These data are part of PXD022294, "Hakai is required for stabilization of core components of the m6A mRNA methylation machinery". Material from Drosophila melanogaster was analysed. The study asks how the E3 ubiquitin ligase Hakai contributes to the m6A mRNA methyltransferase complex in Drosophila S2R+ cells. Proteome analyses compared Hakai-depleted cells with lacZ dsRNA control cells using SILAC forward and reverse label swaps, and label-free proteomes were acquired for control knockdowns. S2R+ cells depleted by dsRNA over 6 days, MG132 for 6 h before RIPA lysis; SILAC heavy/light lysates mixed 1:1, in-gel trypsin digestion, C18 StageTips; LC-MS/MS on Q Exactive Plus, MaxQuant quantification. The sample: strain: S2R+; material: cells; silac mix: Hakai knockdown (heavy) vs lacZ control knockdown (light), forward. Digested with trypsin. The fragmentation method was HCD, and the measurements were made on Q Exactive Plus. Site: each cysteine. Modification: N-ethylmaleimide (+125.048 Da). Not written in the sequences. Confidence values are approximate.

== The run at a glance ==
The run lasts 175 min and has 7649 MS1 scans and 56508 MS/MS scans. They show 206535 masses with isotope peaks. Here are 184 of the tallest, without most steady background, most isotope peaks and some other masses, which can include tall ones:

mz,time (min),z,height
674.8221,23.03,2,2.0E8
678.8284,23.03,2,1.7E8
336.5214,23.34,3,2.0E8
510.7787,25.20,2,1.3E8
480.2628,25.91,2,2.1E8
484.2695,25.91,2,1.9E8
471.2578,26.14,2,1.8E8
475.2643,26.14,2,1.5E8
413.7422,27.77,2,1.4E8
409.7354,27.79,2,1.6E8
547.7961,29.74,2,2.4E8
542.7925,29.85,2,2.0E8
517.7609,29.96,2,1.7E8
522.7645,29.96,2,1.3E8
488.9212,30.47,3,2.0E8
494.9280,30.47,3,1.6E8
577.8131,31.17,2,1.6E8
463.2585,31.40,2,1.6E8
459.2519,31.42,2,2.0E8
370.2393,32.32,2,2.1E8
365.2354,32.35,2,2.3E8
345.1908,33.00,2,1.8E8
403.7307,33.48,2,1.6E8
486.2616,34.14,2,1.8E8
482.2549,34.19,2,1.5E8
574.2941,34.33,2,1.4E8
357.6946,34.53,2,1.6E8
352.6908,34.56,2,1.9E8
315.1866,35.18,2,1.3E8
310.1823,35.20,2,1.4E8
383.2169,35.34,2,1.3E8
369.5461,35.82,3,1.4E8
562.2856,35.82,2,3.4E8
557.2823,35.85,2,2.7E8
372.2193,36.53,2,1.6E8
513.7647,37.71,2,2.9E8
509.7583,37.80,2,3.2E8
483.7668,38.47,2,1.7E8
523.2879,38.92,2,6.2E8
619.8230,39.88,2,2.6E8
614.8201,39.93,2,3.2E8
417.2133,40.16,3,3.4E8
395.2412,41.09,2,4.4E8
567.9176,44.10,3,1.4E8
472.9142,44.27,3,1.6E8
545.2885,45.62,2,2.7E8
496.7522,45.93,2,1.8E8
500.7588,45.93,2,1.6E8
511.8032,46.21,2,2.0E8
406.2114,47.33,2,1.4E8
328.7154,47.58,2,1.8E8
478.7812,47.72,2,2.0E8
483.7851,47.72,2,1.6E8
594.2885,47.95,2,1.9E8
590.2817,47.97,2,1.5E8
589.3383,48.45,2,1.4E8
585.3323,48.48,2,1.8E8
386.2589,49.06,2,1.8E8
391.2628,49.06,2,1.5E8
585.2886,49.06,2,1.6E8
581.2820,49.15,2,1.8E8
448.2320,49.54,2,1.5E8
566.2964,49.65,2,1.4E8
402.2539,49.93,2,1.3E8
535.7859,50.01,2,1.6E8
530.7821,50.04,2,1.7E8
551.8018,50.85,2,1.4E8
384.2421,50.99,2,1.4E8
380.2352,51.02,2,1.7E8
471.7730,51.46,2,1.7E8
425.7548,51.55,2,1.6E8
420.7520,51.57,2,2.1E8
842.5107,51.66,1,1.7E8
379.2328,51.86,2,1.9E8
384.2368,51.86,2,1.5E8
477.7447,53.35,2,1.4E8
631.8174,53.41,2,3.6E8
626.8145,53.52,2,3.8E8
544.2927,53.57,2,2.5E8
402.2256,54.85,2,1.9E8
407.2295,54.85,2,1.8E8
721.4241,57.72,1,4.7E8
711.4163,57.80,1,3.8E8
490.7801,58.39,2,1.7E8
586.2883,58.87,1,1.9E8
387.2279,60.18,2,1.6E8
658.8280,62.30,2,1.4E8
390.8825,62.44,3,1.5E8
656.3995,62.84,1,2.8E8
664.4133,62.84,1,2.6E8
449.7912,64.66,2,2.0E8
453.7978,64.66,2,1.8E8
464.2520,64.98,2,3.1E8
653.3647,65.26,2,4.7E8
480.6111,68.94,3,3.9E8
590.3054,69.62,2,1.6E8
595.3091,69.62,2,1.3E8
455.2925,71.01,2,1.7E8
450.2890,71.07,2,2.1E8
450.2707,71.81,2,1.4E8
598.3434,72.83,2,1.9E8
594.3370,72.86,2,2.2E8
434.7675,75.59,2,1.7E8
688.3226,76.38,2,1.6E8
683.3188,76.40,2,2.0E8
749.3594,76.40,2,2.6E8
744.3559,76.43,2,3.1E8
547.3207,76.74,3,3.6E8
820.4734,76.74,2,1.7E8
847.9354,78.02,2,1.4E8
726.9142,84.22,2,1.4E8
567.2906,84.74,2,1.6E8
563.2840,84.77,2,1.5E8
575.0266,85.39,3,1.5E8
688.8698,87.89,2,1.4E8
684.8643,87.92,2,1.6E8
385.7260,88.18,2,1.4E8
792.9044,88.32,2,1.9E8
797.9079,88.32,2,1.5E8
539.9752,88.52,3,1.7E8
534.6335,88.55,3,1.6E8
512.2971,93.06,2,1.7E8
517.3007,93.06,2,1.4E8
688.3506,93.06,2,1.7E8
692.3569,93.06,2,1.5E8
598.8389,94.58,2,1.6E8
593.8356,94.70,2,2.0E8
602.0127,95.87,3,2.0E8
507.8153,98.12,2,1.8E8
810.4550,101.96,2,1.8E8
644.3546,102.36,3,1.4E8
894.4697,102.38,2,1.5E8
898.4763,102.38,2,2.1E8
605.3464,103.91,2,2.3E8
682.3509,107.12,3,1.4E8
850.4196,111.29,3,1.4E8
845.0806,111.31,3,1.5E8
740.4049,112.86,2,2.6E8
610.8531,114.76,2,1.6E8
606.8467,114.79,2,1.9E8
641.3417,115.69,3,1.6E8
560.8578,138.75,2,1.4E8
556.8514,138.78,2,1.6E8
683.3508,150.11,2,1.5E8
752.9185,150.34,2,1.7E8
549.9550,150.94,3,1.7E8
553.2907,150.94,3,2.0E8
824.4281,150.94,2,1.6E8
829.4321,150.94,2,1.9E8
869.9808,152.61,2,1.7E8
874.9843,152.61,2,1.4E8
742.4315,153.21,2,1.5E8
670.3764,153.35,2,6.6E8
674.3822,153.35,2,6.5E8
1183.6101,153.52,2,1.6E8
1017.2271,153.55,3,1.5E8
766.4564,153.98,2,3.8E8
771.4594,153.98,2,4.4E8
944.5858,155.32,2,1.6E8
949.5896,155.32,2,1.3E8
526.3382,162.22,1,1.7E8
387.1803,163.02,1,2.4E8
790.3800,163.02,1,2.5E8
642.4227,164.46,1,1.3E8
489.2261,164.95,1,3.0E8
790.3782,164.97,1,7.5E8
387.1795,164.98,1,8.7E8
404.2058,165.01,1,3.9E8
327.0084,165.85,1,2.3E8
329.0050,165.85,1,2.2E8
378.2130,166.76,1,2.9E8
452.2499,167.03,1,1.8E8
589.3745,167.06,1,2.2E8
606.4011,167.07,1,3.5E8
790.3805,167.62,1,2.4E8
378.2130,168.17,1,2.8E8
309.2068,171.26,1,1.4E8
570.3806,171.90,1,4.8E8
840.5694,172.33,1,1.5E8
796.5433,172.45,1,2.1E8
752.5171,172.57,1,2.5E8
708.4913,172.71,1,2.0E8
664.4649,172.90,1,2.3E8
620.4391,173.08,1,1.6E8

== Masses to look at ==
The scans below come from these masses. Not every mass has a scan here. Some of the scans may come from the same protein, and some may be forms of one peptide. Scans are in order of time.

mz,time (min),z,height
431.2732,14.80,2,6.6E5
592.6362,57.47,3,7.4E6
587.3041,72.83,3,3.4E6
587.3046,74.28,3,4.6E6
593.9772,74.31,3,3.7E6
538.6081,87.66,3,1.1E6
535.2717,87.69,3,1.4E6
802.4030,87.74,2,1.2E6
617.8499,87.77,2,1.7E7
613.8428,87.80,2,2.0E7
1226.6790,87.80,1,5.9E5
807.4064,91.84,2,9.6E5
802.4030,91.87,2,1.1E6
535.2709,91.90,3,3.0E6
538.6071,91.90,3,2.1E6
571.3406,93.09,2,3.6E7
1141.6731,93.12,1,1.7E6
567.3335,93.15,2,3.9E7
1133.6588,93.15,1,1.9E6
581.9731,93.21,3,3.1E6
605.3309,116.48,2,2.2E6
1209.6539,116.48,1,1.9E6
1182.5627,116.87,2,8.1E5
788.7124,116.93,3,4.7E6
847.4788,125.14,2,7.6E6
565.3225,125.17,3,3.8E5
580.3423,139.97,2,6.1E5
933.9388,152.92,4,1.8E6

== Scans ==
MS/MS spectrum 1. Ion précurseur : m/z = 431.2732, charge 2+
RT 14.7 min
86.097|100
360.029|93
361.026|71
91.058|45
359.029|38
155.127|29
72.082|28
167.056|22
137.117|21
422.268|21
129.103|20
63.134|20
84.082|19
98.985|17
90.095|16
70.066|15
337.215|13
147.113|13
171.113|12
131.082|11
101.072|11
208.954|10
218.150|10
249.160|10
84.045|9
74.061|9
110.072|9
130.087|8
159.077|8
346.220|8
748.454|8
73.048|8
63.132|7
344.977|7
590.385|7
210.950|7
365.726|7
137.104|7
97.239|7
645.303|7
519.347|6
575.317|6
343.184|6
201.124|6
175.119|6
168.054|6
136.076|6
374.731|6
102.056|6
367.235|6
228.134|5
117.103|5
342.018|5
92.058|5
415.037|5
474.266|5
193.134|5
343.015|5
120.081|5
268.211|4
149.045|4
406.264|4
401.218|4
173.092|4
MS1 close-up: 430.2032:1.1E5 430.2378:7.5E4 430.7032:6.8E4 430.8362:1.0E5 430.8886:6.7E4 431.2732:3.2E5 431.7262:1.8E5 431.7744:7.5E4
Best hit: LGTAIK(+8)DK(+8)
Conf.: 85%
From: Nucleolar protein 58 (nop5, Q9VM69)
Assigned peaks:
imm(T) 74.061
imm(L/I) 86.097
y1-18 137.117
y1 155.127
b2 171.113
y6-18^2 337.215
y6^2 346.220
y7-18^2 365.726
y7^2 374.731
y3 406.264
precursor-18^2 422.268
y4 519.347
y5 590.385
y7 748.454

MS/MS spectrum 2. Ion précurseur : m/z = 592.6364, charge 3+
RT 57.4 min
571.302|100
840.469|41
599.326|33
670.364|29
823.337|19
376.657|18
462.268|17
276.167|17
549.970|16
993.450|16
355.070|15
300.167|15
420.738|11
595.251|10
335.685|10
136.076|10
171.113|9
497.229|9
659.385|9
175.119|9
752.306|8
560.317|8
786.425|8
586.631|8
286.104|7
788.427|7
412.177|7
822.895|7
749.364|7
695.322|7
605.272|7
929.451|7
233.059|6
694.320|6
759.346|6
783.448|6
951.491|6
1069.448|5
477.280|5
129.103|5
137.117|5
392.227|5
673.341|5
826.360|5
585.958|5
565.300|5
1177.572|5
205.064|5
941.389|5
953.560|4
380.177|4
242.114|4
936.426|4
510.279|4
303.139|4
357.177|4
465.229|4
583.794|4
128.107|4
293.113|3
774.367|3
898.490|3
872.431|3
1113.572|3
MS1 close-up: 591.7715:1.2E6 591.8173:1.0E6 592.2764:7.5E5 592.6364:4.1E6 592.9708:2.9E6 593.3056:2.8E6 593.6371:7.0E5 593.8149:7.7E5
Best hit: REM(ox)TAM(ox)ALGLAHSLSR
Conf.: 99%
From: Nucleolar protein 58 (nop5, Q9VM69)
Assigned peaks:
int(LG) 171.113
y1 175.119
y5^2 300.167
b5^2 303.139
y6^2 335.685
b6^2 376.657
y7^2 392.227
b7^2 412.177
y8^2 420.738
y4 462.268
y9^2 477.280
b9^2 497.229
precursor-64^3 571.302
precursor-18^3 586.631
y5 599.326
b5 605.272
y6 670.364
b14-17^2 749.364
b6 752.306
b7-64 759.346
y7 783.448
b7 823.337
y8 840.469
b8-64 872.431
b9-64 929.451
b8 936.426
y9 953.560
b9 993.450
b11-64 1113.572
b11 1177.572

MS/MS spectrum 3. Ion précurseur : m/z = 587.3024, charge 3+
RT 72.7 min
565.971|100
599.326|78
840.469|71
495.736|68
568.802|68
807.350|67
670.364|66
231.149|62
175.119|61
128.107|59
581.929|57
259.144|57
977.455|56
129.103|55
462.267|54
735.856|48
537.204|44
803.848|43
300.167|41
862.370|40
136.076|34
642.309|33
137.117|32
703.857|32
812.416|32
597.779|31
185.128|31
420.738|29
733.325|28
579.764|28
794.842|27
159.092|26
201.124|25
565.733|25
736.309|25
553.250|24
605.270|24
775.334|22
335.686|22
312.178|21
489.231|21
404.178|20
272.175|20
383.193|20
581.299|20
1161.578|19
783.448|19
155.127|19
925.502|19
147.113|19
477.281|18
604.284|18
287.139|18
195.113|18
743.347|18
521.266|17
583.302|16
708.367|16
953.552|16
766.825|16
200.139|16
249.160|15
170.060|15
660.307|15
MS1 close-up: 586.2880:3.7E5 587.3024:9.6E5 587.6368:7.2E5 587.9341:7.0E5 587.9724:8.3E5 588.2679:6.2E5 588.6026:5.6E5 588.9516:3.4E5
Relative to scan 2, this peptide measures about 16.00 Da lighter. The peaks in common include that scan's y5^2, y6, y6^2, y7, y8, y8^2, y9 and y9^2. Shifted by that mass, divided by the ion's charge: that scan's b6 to 736.309, b7 to 807.350, b7^2 to 404.178, b9 to 977.455, b9^2 to 489.231.
Best hit: REM(ox)TAMALGLAHSLSR
Conf.: 95%
From: Nucleolar protein 58 (nop5, Q9VM69)
Assigned peaks:
y1 175.119
y5^2 300.167
y6^2 335.686
b7^2 404.178
y8^2 420.738
y4 462.267
y9^2 477.281
b9^2 489.231
precursor-64^3 565.971
y5 599.326
b5 605.270
y6 670.364
b6 736.309
b7-64 743.347
y7 783.448
b7 807.350
y8 840.469
y9 953.552
b9 977.455
b11 1161.578

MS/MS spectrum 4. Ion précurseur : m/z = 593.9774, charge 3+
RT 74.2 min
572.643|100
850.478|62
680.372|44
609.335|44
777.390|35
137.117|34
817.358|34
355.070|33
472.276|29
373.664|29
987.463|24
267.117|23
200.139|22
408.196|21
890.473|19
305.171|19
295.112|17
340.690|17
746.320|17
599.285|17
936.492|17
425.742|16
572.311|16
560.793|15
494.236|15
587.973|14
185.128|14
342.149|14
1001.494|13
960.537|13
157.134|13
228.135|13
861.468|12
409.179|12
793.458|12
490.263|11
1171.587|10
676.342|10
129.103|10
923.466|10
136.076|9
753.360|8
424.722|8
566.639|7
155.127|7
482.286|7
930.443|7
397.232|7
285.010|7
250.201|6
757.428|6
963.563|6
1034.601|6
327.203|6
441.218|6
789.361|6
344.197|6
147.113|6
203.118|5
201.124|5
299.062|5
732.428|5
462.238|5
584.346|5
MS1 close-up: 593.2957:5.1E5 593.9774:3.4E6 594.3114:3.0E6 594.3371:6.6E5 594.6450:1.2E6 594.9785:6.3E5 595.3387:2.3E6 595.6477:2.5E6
Best hit: R(+10)EMTAM(ox)ALGLAHSLSR(+10)
Conf.: 95%
From: Nucleolar protein 58 (nop5, Q9VM69)
Assigned peaks:
y1 185.128
int(SL) 201.124
y5^2 305.171
y6^2 340.690
b6^2 373.664
y7^2 397.232
b7^2 409.179
y8^2 425.742
y4 472.276
y9^2 482.286
b9^2 494.236
precursor-64^3 572.643
precursor-18^3 587.973
b5 599.285
y5 609.335
y6 680.372
b6 746.320
b7-64 753.360
a7 789.361
y7 793.458
b7 817.358
y8 850.478
b9-64 923.466
b8 930.443
y9 963.563
b9 987.463
y10 1034.601
b11 1171.587

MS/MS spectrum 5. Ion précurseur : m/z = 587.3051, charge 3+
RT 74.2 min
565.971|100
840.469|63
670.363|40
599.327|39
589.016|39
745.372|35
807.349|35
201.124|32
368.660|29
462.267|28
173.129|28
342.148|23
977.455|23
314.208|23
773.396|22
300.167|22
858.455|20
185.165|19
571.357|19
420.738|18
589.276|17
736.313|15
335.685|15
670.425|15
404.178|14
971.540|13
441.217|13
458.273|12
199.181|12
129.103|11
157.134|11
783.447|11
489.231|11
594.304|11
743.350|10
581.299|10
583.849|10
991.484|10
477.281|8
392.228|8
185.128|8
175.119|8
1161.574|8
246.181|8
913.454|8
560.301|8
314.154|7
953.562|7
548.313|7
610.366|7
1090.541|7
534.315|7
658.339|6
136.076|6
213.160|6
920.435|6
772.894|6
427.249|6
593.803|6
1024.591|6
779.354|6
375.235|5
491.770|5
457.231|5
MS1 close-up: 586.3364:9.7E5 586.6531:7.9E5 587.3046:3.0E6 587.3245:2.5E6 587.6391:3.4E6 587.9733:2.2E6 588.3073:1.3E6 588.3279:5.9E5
Same precursor as scan 3, but 2 min later. A modification may sit on another residue here, which would move the fragments between the two sites. The peaks in common include scan 3's y5^2, y6, y6^2, y7, y8, y8^2, y9 and y9^2.
Best hit: REMTAM(ox)ALGLAHSLSR
Conf.: 95%
From: Nucleolar protein 58 (nop5, Q9VM69)
Assigned peaks:
int(AL-28) 157.134
int(SL-28) 173.129
y1 175.119
int(AL) 185.128
int(SL) 201.124
y5^2 300.167
y6^2 335.685
b6^2 368.660
y3 375.235
y7^2 392.228
b7^2 404.178
y8^2 420.738
y4 462.267
y9^2 477.281
b9^2 489.231
precursor-64^3 565.971
b5 589.276
y5 599.327
y6 670.363
b6 736.313
b7-64 743.350
a7 779.354
y7 783.447
b7 807.349
y8 840.469
b9-64 913.454
b8 920.435
y9 953.562
b9 977.455
y10 1024.591
b10 1090.541
b11 1161.574

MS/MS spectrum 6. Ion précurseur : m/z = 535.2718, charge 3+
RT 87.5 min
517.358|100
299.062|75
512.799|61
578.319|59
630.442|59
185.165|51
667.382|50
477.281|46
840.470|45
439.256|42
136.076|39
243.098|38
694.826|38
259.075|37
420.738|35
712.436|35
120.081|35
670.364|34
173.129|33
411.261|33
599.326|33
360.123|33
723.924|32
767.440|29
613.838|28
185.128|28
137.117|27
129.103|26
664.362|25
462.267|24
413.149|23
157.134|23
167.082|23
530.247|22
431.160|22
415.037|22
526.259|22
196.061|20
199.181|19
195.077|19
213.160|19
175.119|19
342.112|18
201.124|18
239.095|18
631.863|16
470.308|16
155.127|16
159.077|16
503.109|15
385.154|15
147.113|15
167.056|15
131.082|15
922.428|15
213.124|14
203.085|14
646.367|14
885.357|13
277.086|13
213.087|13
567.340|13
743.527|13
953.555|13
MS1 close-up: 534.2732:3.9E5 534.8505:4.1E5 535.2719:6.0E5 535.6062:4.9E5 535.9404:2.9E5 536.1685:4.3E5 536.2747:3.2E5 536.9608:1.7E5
Relative to scan 3, this peptide measures about 156.09 Da lighter. The peaks in common include that scan's y1, y4, y5, y6, y8, y8^2, y9 and y9^2.
Best hit: EM(ox)TAMALGLAHSLSR
Conf.: 99%
From: Nucleolar protein 58 (nop5, Q9VM69)
Assigned peaks:
y1 175.119
b2-64 213.087
b2-18 259.075
b2 277.086
b3-18 360.123
y8^2 420.738
b4-18 431.160
y4 462.267
y9^2 477.281
y10^2 512.799
y11^2 578.319
y5 599.326
y12^2 613.838
y13^2 664.362
y6 670.364
y8 840.470
y9 953.555

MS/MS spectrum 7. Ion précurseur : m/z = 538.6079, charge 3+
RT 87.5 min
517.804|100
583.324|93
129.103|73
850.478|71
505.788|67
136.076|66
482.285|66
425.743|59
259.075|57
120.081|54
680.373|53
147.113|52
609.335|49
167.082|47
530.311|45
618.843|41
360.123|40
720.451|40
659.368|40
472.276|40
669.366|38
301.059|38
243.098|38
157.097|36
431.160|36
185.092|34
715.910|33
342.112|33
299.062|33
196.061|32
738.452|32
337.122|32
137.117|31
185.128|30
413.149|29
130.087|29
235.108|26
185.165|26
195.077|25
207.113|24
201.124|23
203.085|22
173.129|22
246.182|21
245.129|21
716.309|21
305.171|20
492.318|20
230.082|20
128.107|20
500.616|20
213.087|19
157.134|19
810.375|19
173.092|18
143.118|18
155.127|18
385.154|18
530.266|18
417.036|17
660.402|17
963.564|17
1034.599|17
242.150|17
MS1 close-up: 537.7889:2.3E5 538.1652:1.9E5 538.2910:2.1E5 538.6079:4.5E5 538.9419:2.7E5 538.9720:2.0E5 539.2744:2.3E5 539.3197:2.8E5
Relative to scan 6, the neutral mass is about 10.01 Da heavier. Moved by the same mass: scan 6's y1 to 185.128, y4 to 472.276, y5 to 609.335, y6 to 680.373, y8 to 850.478.
Best hit: EM(ox)TAMALGLAHSLSR(+10)
Conf.: 99%
From: Nucleolar protein 58 (nop5, Q9VM69)
Assigned peaks:
y1 185.128
b2-64 213.087
int(ALG) 242.150
b2-18 259.075
y5^2 305.171
b3-18 360.123
y8^2 425.743
b4-18 431.160
y4 472.276
y9^2 482.285
y10^2 517.804
y11^2 583.324
y5 609.335
y12^2 618.843
y13^2 669.366
y6 680.373
y8 850.478
y9 963.564
y10 1034.599

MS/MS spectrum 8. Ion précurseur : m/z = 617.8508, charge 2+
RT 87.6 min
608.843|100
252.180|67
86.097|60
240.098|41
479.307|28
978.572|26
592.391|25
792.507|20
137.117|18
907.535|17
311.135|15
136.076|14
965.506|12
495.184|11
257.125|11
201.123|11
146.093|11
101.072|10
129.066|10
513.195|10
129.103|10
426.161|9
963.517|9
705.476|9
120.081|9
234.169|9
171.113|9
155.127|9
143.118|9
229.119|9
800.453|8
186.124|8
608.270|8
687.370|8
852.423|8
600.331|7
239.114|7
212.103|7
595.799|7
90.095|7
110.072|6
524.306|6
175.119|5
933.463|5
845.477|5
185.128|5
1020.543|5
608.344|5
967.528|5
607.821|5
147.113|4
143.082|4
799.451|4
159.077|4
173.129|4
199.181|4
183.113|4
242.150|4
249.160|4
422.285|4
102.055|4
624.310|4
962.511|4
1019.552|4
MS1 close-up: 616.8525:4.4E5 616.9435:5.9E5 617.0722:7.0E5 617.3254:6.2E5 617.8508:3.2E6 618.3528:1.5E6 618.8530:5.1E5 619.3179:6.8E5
Best hit: QQADSLLGGLPK(+8)
Conf.: 99%
From: Nucleolar protein 58 (nop5, Q9VM69)
Assigned peaks:
imm(L/I) 86.097
a1 101.072
y1-18 137.117
int(LG-28) 143.118
y1 155.127
int(LG) 171.113
int(SL-28) 173.129
int(SL-18) 183.113
int(SL) 201.123
y2-18 234.169
b2-18 239.114
b2-17 240.098
y2 252.180
b2 257.125
b3-17 311.135
y4 422.285
b4-17 426.161
y5 479.307
b5-17 513.195
y6 592.391
precursor-18^2 608.843
y7 705.476
y8 792.507
b9-18 852.423
y9 907.535
b10-18 965.506
y10 978.572

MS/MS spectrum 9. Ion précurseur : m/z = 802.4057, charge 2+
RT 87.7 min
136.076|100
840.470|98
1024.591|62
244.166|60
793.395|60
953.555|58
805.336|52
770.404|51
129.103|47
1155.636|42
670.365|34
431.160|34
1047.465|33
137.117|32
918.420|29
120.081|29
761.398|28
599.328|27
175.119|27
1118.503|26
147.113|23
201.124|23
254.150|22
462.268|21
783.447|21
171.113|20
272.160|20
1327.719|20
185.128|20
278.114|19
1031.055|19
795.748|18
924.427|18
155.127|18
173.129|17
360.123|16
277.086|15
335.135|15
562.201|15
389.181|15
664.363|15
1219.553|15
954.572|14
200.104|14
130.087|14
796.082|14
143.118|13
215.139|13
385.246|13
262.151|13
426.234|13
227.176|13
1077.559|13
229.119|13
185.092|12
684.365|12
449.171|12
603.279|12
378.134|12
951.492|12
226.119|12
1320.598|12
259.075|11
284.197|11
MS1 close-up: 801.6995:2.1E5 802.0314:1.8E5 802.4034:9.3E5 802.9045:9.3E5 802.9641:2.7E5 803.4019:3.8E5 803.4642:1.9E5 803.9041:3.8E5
Same neutral mass as scan 6, at another charge and at about the same time. The peaks in common include scan 6's b2, y1, y4, y5, y6, y8, y9 and y13^2.
Best hit: EM(ox)TAMALGLAHSLSR
Conf.: 99%
From: Nucleolar protein 58 (nop5, Q9VM69)
Assigned peaks:
y1 175.119
b2-18 259.075
y2 262.151
b2 277.086
int(LGL) 284.197
b3-18 360.123
b3 378.134
b4-18 431.160
b4 449.171
y4 462.268
b5-18 562.201
y5 599.328
y13^2 664.363
y6 670.365
precursor-64^2 770.404
y7 783.447
precursor-18^2 793.395
y8 840.470
y9 953.555
y10 1024.591
y11 1155.636
y13 1327.719

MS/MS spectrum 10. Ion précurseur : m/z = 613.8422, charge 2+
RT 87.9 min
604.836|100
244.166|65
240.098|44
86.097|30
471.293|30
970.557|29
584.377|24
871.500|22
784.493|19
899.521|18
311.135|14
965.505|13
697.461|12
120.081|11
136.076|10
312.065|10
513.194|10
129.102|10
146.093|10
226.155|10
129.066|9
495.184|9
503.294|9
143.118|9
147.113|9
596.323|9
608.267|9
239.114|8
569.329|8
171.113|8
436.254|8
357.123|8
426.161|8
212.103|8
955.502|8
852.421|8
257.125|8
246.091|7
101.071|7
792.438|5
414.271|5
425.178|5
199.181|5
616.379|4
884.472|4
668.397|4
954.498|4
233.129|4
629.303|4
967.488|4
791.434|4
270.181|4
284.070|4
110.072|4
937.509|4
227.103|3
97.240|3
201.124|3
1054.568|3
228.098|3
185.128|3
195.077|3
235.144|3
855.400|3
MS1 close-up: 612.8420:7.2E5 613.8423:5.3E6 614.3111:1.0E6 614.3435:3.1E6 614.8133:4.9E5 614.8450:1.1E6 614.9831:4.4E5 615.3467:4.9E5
Against scan 8, the neutral mass is about 8.02 Da lighter. Recurring here: that scan's b2. Moved by the same mass: that scan's y1 to 147.113, y2 to 244.166, y4 to 414.271, y5 to 471.293, y6 to 584.377.
Best hit: QQADSLLGGLPK
Conf.: 99%
From: Nucleolar protein 58 (nop5, Q9VM69)
Assigned peaks:
imm(L/I) 86.097
a1 101.071
y1-18 129.102
int(LG-28) 143.118
y1 147.113
int(LG) 171.113
int(SL) 201.124
y2-18 226.155
b2-18 239.114
b2-17 240.098
y2 244.166
b2 257.125
b3-17 311.135
y4 414.271
b4-18 425.178
b4-17 426.161
y5 471.293
b5-17 513.194
y6 584.377
precursor-18^2 604.836
y7 697.461
y8 784.493
b9-18 852.421
y9 899.521
b10-18 965.505
y10 970.557

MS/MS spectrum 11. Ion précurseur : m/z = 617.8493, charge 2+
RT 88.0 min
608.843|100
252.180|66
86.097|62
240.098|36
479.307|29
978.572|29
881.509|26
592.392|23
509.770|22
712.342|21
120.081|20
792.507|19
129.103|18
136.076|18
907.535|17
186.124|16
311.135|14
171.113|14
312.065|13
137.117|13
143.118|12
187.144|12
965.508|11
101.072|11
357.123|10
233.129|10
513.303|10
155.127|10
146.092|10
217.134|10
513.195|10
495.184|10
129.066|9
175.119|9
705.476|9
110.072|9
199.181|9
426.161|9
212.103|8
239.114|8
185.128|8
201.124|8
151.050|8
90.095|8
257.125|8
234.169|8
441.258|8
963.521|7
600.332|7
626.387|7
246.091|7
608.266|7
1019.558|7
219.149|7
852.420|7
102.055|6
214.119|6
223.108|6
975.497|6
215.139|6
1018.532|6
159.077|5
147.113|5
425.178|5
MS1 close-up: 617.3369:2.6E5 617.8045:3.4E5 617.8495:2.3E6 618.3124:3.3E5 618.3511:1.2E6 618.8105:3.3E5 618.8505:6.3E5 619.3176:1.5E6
Same precursor as scan 8 and at about the same time. Recurring here: scan 8's y1, y2, y5, y6, y7, y8, y9 and y10.
Best hit: QQADSLLGGLPK(+8)
Conf.: 99%
From: Nucleolar protein 58 (nop5, Q9VM69)
Assigned peaks:
imm(L/I) 86.097
a1 101.072
y1-18 137.117
int(LG-28) 143.118
y1 155.127
int(LG) 171.113
int(SL) 201.124
y2-18 234.169
b2-18 239.114
b2-17 240.098
y2 252.180
b2 257.125
b3-17 311.135
b4-18 425.178
b4-17 426.161
y5 479.307
b5-17 513.195
y6 592.392
precursor-18^2 608.843
y7 705.476
y8 792.507
b9-18 852.420
y9 907.535
b10-18 965.508
y10 978.572

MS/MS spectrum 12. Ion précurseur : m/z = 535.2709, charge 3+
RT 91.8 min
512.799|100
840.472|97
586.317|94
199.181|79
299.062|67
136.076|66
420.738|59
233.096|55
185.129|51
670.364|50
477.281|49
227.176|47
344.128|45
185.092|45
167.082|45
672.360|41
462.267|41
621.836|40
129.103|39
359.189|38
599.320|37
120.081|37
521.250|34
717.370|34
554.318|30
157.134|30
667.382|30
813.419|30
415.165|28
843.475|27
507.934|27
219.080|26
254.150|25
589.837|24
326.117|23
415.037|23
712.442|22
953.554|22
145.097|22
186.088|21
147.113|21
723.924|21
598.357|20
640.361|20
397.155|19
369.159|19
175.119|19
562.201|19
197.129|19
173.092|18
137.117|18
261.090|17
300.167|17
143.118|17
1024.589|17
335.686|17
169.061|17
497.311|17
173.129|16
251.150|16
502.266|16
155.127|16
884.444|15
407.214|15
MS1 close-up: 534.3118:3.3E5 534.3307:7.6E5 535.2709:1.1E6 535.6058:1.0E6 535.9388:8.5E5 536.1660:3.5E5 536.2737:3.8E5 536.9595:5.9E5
The same precursor as scan 6, but 4 min later. A modification may sit on another residue here, which would move the fragments between the two sites. Shared peaks include that scan's y1, y4, y6, y8, y8^2, y9, y9^2 and y10^2.
Best hit: EMTAM(ox)ALGLAHSLSR
Conf.: 99%
From: Nucleolar protein 58 (nop5, Q9VM69)
Assigned peaks:
int(TA-28) 145.097
int(AL-28) 157.134
int(TA) 173.092
y1 175.119
int(AL) 185.129
int(AM(ox)) 219.080
a2 233.096
b2 261.090
y5^2 300.167
y6^2 335.686
b3-18 344.128
b4-18 415.165
y8^2 420.738
y4 462.267
y9^2 477.281
y10^2 512.799
y11-64^2 554.318
b5-18 562.201
y11^2 586.317
y12-64^2 589.837
y12^2 621.836
y13-64^2 640.361
y6 670.364
y13^2 672.360
y8 840.472
y9 953.554
y10 1024.589

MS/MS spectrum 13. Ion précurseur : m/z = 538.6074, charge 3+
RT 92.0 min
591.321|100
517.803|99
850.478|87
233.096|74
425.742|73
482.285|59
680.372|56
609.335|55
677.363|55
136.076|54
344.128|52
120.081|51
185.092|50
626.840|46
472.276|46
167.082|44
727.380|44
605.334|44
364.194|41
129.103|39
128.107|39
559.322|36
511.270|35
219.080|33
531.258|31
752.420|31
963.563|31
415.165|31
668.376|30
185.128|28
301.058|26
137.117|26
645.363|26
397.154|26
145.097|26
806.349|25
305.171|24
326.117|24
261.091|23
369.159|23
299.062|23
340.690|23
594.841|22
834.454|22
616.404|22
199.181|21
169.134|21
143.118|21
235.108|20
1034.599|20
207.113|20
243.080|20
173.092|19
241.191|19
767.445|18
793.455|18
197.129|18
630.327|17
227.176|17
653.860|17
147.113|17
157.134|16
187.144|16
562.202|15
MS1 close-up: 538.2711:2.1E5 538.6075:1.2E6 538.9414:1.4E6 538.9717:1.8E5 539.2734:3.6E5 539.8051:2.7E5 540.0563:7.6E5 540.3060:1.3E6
Same precursor as scan 7, but 4 min later. A modification may sit on another residue here, which would move the fragments between the two sites. Shared peaks include scan 7's y5^2, y6, y8, y8^2, y9, y9^2, y10 and y10^2.
Best hit: EMTAM(ox)ALGLAHSLSR(+10)
Conf.: 99%
From: Nucleolar protein 58 (nop5, Q9VM69)
Assigned peaks:
int(TA-28) 145.097
int(TA) 173.092
y1 185.128
int(AM(ox)) 219.080
a2 233.096
b2-18 243.080
b2 261.091
y5^2 305.171
y6^2 340.690
b3-18 344.128
b4-18 415.165
y8^2 425.742
y4 472.276
y9^2 482.285
y10^2 517.803
y11-64^2 559.322
b5-18 562.202
y11^2 591.321
y12-64^2 594.841
y5 609.335
y12^2 626.840
y13-64^2 645.363
y13^2 677.363
y6 680.372
y7 793.455
y8 850.478
y9 963.563
y10 1034.599

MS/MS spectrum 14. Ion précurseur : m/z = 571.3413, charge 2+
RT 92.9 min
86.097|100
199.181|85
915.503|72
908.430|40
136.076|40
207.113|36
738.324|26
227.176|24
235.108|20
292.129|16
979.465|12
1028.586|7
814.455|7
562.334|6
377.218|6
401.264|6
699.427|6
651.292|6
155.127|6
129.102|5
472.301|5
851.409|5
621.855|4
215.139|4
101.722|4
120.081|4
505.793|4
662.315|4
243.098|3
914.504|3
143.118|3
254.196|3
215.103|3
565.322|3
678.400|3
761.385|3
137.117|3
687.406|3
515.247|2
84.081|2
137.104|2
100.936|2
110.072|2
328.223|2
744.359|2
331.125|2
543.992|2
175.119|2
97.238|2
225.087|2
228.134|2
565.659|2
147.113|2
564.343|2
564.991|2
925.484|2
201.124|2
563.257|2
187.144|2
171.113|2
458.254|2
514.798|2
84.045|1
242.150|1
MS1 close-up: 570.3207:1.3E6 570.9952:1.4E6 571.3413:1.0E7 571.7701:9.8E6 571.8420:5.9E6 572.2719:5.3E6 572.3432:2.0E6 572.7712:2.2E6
Best hit: IITDNIAFVK(+8)
Conf.: 99%
From: Nucleolar protein 58 (nop5, Q9VM69)
Assigned peaks:
imm(L/I) 86.097
imm(F) 120.081
y1-18 137.117
y1 155.127
int(IT-28) 187.144
a2 199.181
int(IT) 215.139
b2 227.176
int(NI) 228.134
y2 254.196
b3 328.223
int(TDN) 331.125
y3 401.264
y8^2 458.254
y4 472.301
y9-18^2 505.793
y9^2 514.798
precursor-18^2 562.334
y6 699.427
y7 814.455
y8 915.503
y9 1028.586

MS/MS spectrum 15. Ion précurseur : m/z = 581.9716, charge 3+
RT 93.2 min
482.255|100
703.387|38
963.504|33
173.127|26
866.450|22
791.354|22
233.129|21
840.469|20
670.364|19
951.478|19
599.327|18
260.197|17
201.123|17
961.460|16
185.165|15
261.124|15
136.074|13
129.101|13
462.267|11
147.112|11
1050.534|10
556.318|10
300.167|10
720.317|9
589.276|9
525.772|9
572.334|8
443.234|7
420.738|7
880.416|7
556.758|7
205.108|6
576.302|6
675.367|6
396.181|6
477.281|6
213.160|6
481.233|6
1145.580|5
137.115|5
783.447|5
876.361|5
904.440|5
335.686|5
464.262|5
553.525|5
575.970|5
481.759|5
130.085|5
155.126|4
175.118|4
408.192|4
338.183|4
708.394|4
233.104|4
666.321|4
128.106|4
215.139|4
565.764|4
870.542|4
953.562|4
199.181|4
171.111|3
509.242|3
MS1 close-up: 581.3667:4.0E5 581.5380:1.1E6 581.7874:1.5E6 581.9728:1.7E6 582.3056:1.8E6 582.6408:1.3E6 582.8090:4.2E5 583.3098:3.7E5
Relative to scan 3, the neutral mass is about 15.99 Da lighter. The peaks in common include that scan's y5^2, y6, y6^2, y7, y8, y8^2, y9 and y9^2. Moved by the same mass, divided by the ion's charge: scan 3's b5 to 589.276, b6 to 720.317, b7 to 791.354, b7^2 to 396.181, b9 to 961.460.
Best hit: REMTAMALGLAHSLSR
Conf.: 99%
From: Nucleolar protein 58 (nop5, Q9VM69)
Assigned peaks:
y1 175.118
y5^2 300.167
y6^2 335.686
int(HSL) 338.183
b7^2 396.181
y8^2 420.738
y4 462.267
y9^2 477.281
b9^2 481.233
precursor-18^3 575.970
precursor-17^3 576.302
b5 589.276
y5 599.327
y6 670.364
b6 720.317
y7 783.447
b7 791.354
y8 840.469
b8 904.440
y9 953.562
b9 961.460
b11 1145.580

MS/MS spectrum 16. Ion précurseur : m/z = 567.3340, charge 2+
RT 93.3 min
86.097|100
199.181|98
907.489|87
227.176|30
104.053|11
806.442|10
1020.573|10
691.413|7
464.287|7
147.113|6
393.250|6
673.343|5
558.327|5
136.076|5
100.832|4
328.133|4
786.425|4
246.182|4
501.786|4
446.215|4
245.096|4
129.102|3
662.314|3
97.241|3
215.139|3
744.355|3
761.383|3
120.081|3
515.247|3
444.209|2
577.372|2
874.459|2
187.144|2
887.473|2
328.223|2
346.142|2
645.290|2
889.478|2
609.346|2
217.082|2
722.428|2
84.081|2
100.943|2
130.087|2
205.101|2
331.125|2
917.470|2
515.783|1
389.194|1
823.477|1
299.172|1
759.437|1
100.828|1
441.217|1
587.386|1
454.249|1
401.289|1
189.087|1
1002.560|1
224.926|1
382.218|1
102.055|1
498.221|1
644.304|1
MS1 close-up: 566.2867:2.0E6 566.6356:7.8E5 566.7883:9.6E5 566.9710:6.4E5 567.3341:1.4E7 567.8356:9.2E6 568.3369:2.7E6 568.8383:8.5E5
Compared with scan 14, this peptide measures about 8.01 Da lighter. Recurring here: scan 14's b2 and b3. Shifted by that mass: that scan's y1 to 147.113, y2 to 246.182, y3 to 393.250, y4 to 464.287, y6 to 691.413.
Best hit: IITDNIAFVK
Conf.: 99%
From: Nucleolar protein 58 (nop5, Q9VM69)
Assigned peaks:
imm(K-17) 84.081
imm(L/I) 86.097
imm(F) 120.081
y1-18 129.102
y1-17 130.087
y1 147.113
int(IT-28) 187.144
int(TD-28) 189.087
a2 199.181
int(IT) 215.139
int(TD) 217.082
b2 227.176
y2 246.182
int(NIA) 299.172
b3 328.223
int(TDN) 331.125
y3 393.250
int(ITDN) 444.209
y8^2 454.249
y4 464.287
y9-18^2 501.786
precursor-18^2 558.327
y5 577.372
y6 691.413
y7 806.442
y8-18 889.478
y8 907.489
y9-18 1002.560
y9 1020.573

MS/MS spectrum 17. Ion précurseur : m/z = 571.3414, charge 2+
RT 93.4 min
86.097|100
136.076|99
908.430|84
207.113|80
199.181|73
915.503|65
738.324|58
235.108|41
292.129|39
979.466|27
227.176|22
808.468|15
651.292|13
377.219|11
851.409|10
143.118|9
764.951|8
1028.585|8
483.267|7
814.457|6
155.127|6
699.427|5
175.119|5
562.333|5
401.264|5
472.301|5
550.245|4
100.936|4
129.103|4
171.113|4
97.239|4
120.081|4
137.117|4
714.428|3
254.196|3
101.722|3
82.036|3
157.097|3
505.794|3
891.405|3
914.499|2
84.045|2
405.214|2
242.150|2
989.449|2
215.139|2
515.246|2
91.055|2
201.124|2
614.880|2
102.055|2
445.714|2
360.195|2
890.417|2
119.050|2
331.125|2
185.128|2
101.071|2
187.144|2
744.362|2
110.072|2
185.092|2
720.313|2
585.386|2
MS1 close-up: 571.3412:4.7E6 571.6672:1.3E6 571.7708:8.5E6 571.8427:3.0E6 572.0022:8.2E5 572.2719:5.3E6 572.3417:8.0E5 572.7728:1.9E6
Same precursor as scan 14 and at about the same time. Shared peaks include scan 14's y1, y2, y3, y4, y6, y7, y8 and y9.
Best hit: IITDNIAFVK(+8)
Conf.: 99%
From: Nucleolar protein 58 (nop5, Q9VM69)
Assigned peaks:
imm(L/I) 86.097
imm(F) 120.081
y1-18 137.117
y1 155.127
a2 199.181
b2 227.176
y2 254.196
int(TDN) 331.125
y3 401.264
y4 472.301
y9-18^2 505.794
precursor-18^2 562.333
y5 585.386
y6 699.427
y7 814.457
y8 915.503
y9 1028.585

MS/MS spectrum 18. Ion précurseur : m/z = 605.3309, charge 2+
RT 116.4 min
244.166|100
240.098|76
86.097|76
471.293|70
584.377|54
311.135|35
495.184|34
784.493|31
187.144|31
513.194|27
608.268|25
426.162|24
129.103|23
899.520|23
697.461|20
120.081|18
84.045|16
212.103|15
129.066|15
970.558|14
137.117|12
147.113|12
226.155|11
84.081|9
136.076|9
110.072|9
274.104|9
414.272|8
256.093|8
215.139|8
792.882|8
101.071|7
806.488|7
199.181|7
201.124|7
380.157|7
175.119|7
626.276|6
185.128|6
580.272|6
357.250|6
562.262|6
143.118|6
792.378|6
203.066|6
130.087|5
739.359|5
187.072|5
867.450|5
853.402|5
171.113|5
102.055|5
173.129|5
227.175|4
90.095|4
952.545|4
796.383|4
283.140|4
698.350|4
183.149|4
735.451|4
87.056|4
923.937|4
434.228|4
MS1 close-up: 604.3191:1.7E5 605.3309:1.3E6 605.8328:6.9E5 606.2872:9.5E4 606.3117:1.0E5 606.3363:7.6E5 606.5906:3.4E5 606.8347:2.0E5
Compared with scan 10, this peptide measures about 17.02 Da lighter. Recurring here: scan 10's y2, y4, y5, y6, y7, y8, y9 and y10. Shifted by that mass: that scan's b2 to 240.098.
Best hit: (pyro)-QQADSLLGGLPK
Conf.: 99%
From: Nucleolar protein 58 (nop5, Q9VM69)
Assigned peaks:
a1 84.045
imm(K-17) 84.081
imm(L/I) 86.097
imm(Q) 101.071
y1-18 129.103
y1-17 130.087
int(LG-28) 143.118
y1 147.113
int(LG) 171.113
int(SL-28) 173.129
int(AD) 187.072
int(LL-28) 199.181
int(SL) 201.124
int(DS) 203.066
a2 212.103
y2-18 226.155
int(LL) 227.175
b2 240.098
y2 244.166
int(ADS-18) 256.093
int(ADS) 274.104
a3 283.140
b3 311.135
y3 357.250
y4 414.272
b4 426.162
y5 471.293
b5-18 495.184
b5 513.194
y6 584.377
b6-18 608.268
b6 626.276
y7 697.461
b7 739.359
y8 784.493
b8 796.383
b9 853.402
y9 899.520
y10-18 952.545
y10 970.558

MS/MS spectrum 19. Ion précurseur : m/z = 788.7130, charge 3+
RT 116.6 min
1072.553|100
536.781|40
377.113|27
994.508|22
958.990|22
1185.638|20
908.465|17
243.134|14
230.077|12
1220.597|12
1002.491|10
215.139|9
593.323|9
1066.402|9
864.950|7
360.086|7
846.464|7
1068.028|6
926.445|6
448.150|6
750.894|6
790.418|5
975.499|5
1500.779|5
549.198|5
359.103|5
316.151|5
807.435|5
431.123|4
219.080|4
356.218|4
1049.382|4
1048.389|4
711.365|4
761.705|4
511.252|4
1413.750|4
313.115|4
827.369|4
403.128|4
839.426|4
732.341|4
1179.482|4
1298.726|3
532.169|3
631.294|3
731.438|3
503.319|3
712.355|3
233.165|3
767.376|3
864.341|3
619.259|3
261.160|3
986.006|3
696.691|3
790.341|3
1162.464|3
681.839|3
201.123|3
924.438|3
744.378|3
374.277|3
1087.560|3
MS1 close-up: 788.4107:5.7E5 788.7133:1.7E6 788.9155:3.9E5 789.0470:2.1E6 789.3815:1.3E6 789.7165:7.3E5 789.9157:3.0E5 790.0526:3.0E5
Best hit: DNM(ox)ATSDLSDILPEDVEEKVK
Conf.: 99%
From: Nucleolar protein 58 (nop5, Q9VM69)
Assigned peaks:
int(LS) 201.123
int(M(ox)A) 219.080
b2 230.077
b3-64 313.115
int(SDL) 316.151
b3-18 359.103
b3-17 360.086
y3 374.277
b3 377.113
b4-17 431.123
b4 448.150
y4 503.319
b5-17 532.169
y9^2 536.781
b5 549.198
y10^2 593.323
y19^3 712.355
y6 731.438
y13^2 750.894
precursor-64^3 767.376
y14^2 807.435
y7 846.464
b8 864.341
y15^2 864.950
y16^2 908.465
y17^2 958.990
y8 975.499
y18^2 994.508
b10-18 1048.389
b10-17 1049.382
b10 1066.402
y19^2 1068.028
y9 1072.553
b11-17 1162.464
b11 1179.482
y10 1185.638
y11 1298.726
y12 1413.750
y13 1500.779

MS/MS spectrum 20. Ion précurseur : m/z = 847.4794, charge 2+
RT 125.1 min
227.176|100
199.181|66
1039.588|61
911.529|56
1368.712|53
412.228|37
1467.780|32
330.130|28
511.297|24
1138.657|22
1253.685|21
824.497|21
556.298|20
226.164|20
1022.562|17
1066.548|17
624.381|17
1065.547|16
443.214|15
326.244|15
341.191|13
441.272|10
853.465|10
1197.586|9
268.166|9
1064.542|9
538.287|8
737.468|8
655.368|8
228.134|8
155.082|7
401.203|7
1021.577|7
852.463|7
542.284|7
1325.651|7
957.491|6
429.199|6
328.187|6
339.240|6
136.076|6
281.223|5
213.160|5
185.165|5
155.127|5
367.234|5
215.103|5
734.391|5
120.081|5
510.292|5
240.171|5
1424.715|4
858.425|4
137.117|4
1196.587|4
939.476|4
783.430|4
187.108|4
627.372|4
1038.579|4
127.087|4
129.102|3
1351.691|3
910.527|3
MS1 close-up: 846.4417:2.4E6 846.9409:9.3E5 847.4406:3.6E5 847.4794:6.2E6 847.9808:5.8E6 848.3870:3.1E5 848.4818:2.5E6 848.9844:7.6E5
Best hit: LLVDDVQSSLLVADAK(+8)
Conf.: 99%
From: Nucleolar protein 58 (nop5, Q9VM69)
Assigned peaks:
y1-18 137.117
y1 155.127
int(LV-28) 185.165
int(VD-28) 187.108
a2 199.181
int(LV) 213.160
int(VD) 215.103
y2 226.164
b2 227.176
int(VQ) 228.134
b3 326.244
int(LVD) 328.187
int(VDD) 330.130
y3 341.191
y4 412.228
int(VDDV) 429.199
b4 441.272
int(LVDD) 443.214
y5 511.297
b5-18 538.287
b5 556.298
y6 624.381
a6 627.372
b6 655.368
y14^2 734.391
y7 737.468
b7 783.430
y8 824.497
y9 911.529
b9-18 939.476
b9 957.491
y10-18 1021.577
y10-17 1022.562
y10 1039.588
y11 1138.657
y12 1253.685
y13-17 1351.691
y13 1368.712
y14 1467.780

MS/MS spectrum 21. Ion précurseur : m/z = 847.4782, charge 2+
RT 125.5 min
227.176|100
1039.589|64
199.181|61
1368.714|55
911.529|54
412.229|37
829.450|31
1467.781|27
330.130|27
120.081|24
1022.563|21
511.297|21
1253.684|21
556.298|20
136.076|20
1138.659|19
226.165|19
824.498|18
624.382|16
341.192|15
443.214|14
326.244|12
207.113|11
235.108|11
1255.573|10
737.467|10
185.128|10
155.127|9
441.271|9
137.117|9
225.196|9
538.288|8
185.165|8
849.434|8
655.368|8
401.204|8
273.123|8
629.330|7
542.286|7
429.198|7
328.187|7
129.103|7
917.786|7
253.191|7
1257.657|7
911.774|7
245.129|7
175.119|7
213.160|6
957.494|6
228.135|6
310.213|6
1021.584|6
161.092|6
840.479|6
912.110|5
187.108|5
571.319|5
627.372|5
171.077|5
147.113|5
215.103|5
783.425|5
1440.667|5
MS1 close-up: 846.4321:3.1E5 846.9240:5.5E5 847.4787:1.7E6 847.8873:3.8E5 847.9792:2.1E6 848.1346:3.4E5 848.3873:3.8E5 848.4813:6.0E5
The same precursor as scan 20 and at about the same time. Shared peaks include that scan's y7, y8, y9, y10, y11, y12, y13 and y14.
Best hit: LLVDDVQSSLLVADAK(+8)
Conf.: 99%
From: Nucleolar protein 58 (nop5, Q9VM69)
Assigned peaks:
y1-18 137.117
y1 155.127
int(LV-28) 185.165
int(VD-28) 187.108
a2 199.181
int(LV) 213.160
int(VD) 215.103
y2 226.165
b2 227.176
int(VQ) 228.135
b3 326.244
int(LVD) 328.187
int(VDD) 330.130
y3 341.192
y4 412.229
int(VDDV) 429.198
b4 441.271
int(LVDD) 443.214
y5 511.297
b5-18 538.288
b5 556.298
y6 624.382
a6 627.372
b6 655.368
y7 737.467
b7 783.425
y8 824.498
y9 911.529
b9 957.494
y10-18 1021.584
y10-17 1022.563
y10 1039.589
y11 1138.659
y12 1253.684
y13 1368.714
y14 1467.781

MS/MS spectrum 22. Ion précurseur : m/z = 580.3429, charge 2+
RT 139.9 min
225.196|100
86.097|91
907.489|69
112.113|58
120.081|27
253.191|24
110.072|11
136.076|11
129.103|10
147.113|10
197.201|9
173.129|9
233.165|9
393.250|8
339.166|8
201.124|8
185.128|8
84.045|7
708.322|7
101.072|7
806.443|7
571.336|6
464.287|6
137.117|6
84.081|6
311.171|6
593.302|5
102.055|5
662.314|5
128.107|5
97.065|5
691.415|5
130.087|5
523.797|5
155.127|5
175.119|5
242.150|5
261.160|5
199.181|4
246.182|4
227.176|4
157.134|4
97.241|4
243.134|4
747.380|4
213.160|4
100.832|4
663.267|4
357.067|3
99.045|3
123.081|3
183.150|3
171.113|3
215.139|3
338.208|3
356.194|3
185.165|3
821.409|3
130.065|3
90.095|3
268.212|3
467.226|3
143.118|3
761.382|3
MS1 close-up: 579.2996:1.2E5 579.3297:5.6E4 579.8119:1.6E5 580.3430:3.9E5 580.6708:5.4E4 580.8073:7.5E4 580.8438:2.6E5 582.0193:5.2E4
Relative to scan 16, this peptide measures about 26.02 Da heavier. The peaks in common include scan 16's y1, y2, y3, y4, y6, y7 and y8. Moved by the same mass: that scan's b2 to 253.191.
Best hit: (+26)-IITDNIAFVK
Conf.: 80%
From: Nucleolar protein 58 (nop5, Q9VM69), if the peptide is right
Assigned peaks:
imm(K-17) 84.081
imm(L/I) 86.097
a1 112.113
imm(F) 120.081
y1-18 129.103
y1-17 130.087
y1 147.113
int(IA-28) 157.134
int(IA) 185.128
int(IT) 215.139
a2 225.196
y2 246.182
b2 253.191
y3 393.250
y4 464.287
precursor-18^2 571.336
y6 691.415
y7 806.443
y8 907.489

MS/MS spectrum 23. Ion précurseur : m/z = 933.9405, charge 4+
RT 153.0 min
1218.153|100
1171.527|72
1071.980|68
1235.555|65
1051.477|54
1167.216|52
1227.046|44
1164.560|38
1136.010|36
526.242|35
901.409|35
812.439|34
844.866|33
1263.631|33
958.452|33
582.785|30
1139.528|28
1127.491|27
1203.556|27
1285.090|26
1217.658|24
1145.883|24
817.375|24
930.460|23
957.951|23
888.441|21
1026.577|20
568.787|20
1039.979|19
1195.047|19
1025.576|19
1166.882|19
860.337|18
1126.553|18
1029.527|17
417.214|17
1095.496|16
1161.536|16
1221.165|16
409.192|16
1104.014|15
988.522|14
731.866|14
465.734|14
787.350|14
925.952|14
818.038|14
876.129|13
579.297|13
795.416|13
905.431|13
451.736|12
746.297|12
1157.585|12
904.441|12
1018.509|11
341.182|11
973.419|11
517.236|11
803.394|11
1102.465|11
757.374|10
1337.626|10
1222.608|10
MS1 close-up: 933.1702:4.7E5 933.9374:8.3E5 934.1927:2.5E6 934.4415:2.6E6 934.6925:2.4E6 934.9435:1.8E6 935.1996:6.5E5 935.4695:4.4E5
Best hit: FSPDKIDTM(ox)IVQAQCLLDDLDKELNNYM(diox)MR
Conf.: 50%
Other possibilities: FSPDKIDTM(ox)IVQAQCLLDDLDKELNNYMM(diox)R 35%
The doubt is over which residue is modified.
From: Nucleolar protein 58 (nop5, Q9VM69)
Assigned peaks (best match):
int(PDK) 341.182
b9-18^2 517.236
b9^2 526.242
b10^2 582.785
b13^2 731.866
y5 746.297
y12^2 787.350
b7 803.394
y13^2 844.866
y6 860.337
y14^2 901.409
b8 904.441
y15^2 957.951
y15^2 isotope 958.452
y7 973.419
b9 1051.477
y16^2 1071.980
y8 1102.465
y17-17^2 1127.491
y17^2 1136.010
b10 1164.560
y28^3 1166.882
y28^3 isotope 1167.216
y18^2 1171.527
y19-17^2 1227.046
y19^2 1235.555
b11 1263.631
y20^2 1285.090

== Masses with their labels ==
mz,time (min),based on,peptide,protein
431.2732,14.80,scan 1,LGTAIK(+8)DK(+8),nop5
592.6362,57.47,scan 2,REM(ox)TAM(ox)ALGLAHSLSR,nop5
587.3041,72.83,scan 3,REM(ox)TAMALGLAHSLSR,nop5
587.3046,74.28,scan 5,REMTAM(ox)ALGLAHSLSR,nop5
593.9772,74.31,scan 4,R(+10)EMTAM(ox)ALGLAHSLSR(+10),nop5
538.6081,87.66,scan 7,EM(ox)TAMALGLAHSLSR(+10),nop5
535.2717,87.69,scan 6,EM(ox)TAMALGLAHSLSR,nop5
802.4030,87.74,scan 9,EM(ox)TAMALGLAHSLSR,nop5
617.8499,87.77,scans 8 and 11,QQADSLLGGLPK(+8),nop5
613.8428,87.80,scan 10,QQADSLLGGLPK,nop5
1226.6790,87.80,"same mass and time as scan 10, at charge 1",QQADSLLGGLPK,nop5
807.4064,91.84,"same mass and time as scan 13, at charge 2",EMTAM(ox)ALGLAHSLSR(+10),nop5
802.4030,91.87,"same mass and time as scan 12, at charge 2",EMTAM(ox)ALGLAHSLSR,nop5
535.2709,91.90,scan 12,EMTAM(ox)ALGLAHSLSR,nop5
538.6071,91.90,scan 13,EMTAM(ox)ALGLAHSLSR(+10),nop5
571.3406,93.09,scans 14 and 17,IITDNIAFVK(+8),nop5
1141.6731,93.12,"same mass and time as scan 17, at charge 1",IITDNIAFVK(+8),nop5
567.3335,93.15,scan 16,IITDNIAFVK,nop5
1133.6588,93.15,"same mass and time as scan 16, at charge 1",IITDNIAFVK,nop5
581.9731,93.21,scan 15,REMTAMALGLAHSLSR,nop5
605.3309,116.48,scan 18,(pyro)-QQADSLLGGLPK,nop5
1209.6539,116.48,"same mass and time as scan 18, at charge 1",(pyro)-QQADSLLGGLPK,nop5
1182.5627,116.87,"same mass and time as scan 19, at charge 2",DNM(ox)ATSDLSDILPEDVEEKVK,nop5
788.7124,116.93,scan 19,DNM(ox)ATSDLSDILPEDVEEKVK,nop5
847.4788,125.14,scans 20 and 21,LLVDDVQSSLLVADAK(+8),nop5
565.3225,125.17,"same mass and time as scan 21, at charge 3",LLVDDVQSSLLVADAK(+8),nop5
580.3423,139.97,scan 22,(+26)-IITDNIAFVK (uncertain),"nop5, if the peptide is right"
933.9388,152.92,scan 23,FSPDKIDTM(ox)IVQAQCLLDDLDKELNNYM(diox)MR (site uncertain),nop5

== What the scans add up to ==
- Scans 1, 2, 3, 4, 5, 6, 7, 8, 9, 10, 11, 12, 13, 14, 15, 16, 17, 18, 19, 20, 21 and 23: 8 peptides of Nucleolar protein 58 (nop5, Q9VM69). These scans cover residues 79-102, 122-149, 154-183, 198-207 and 216-236 of its 511 residues. Scan 22 may belong here too.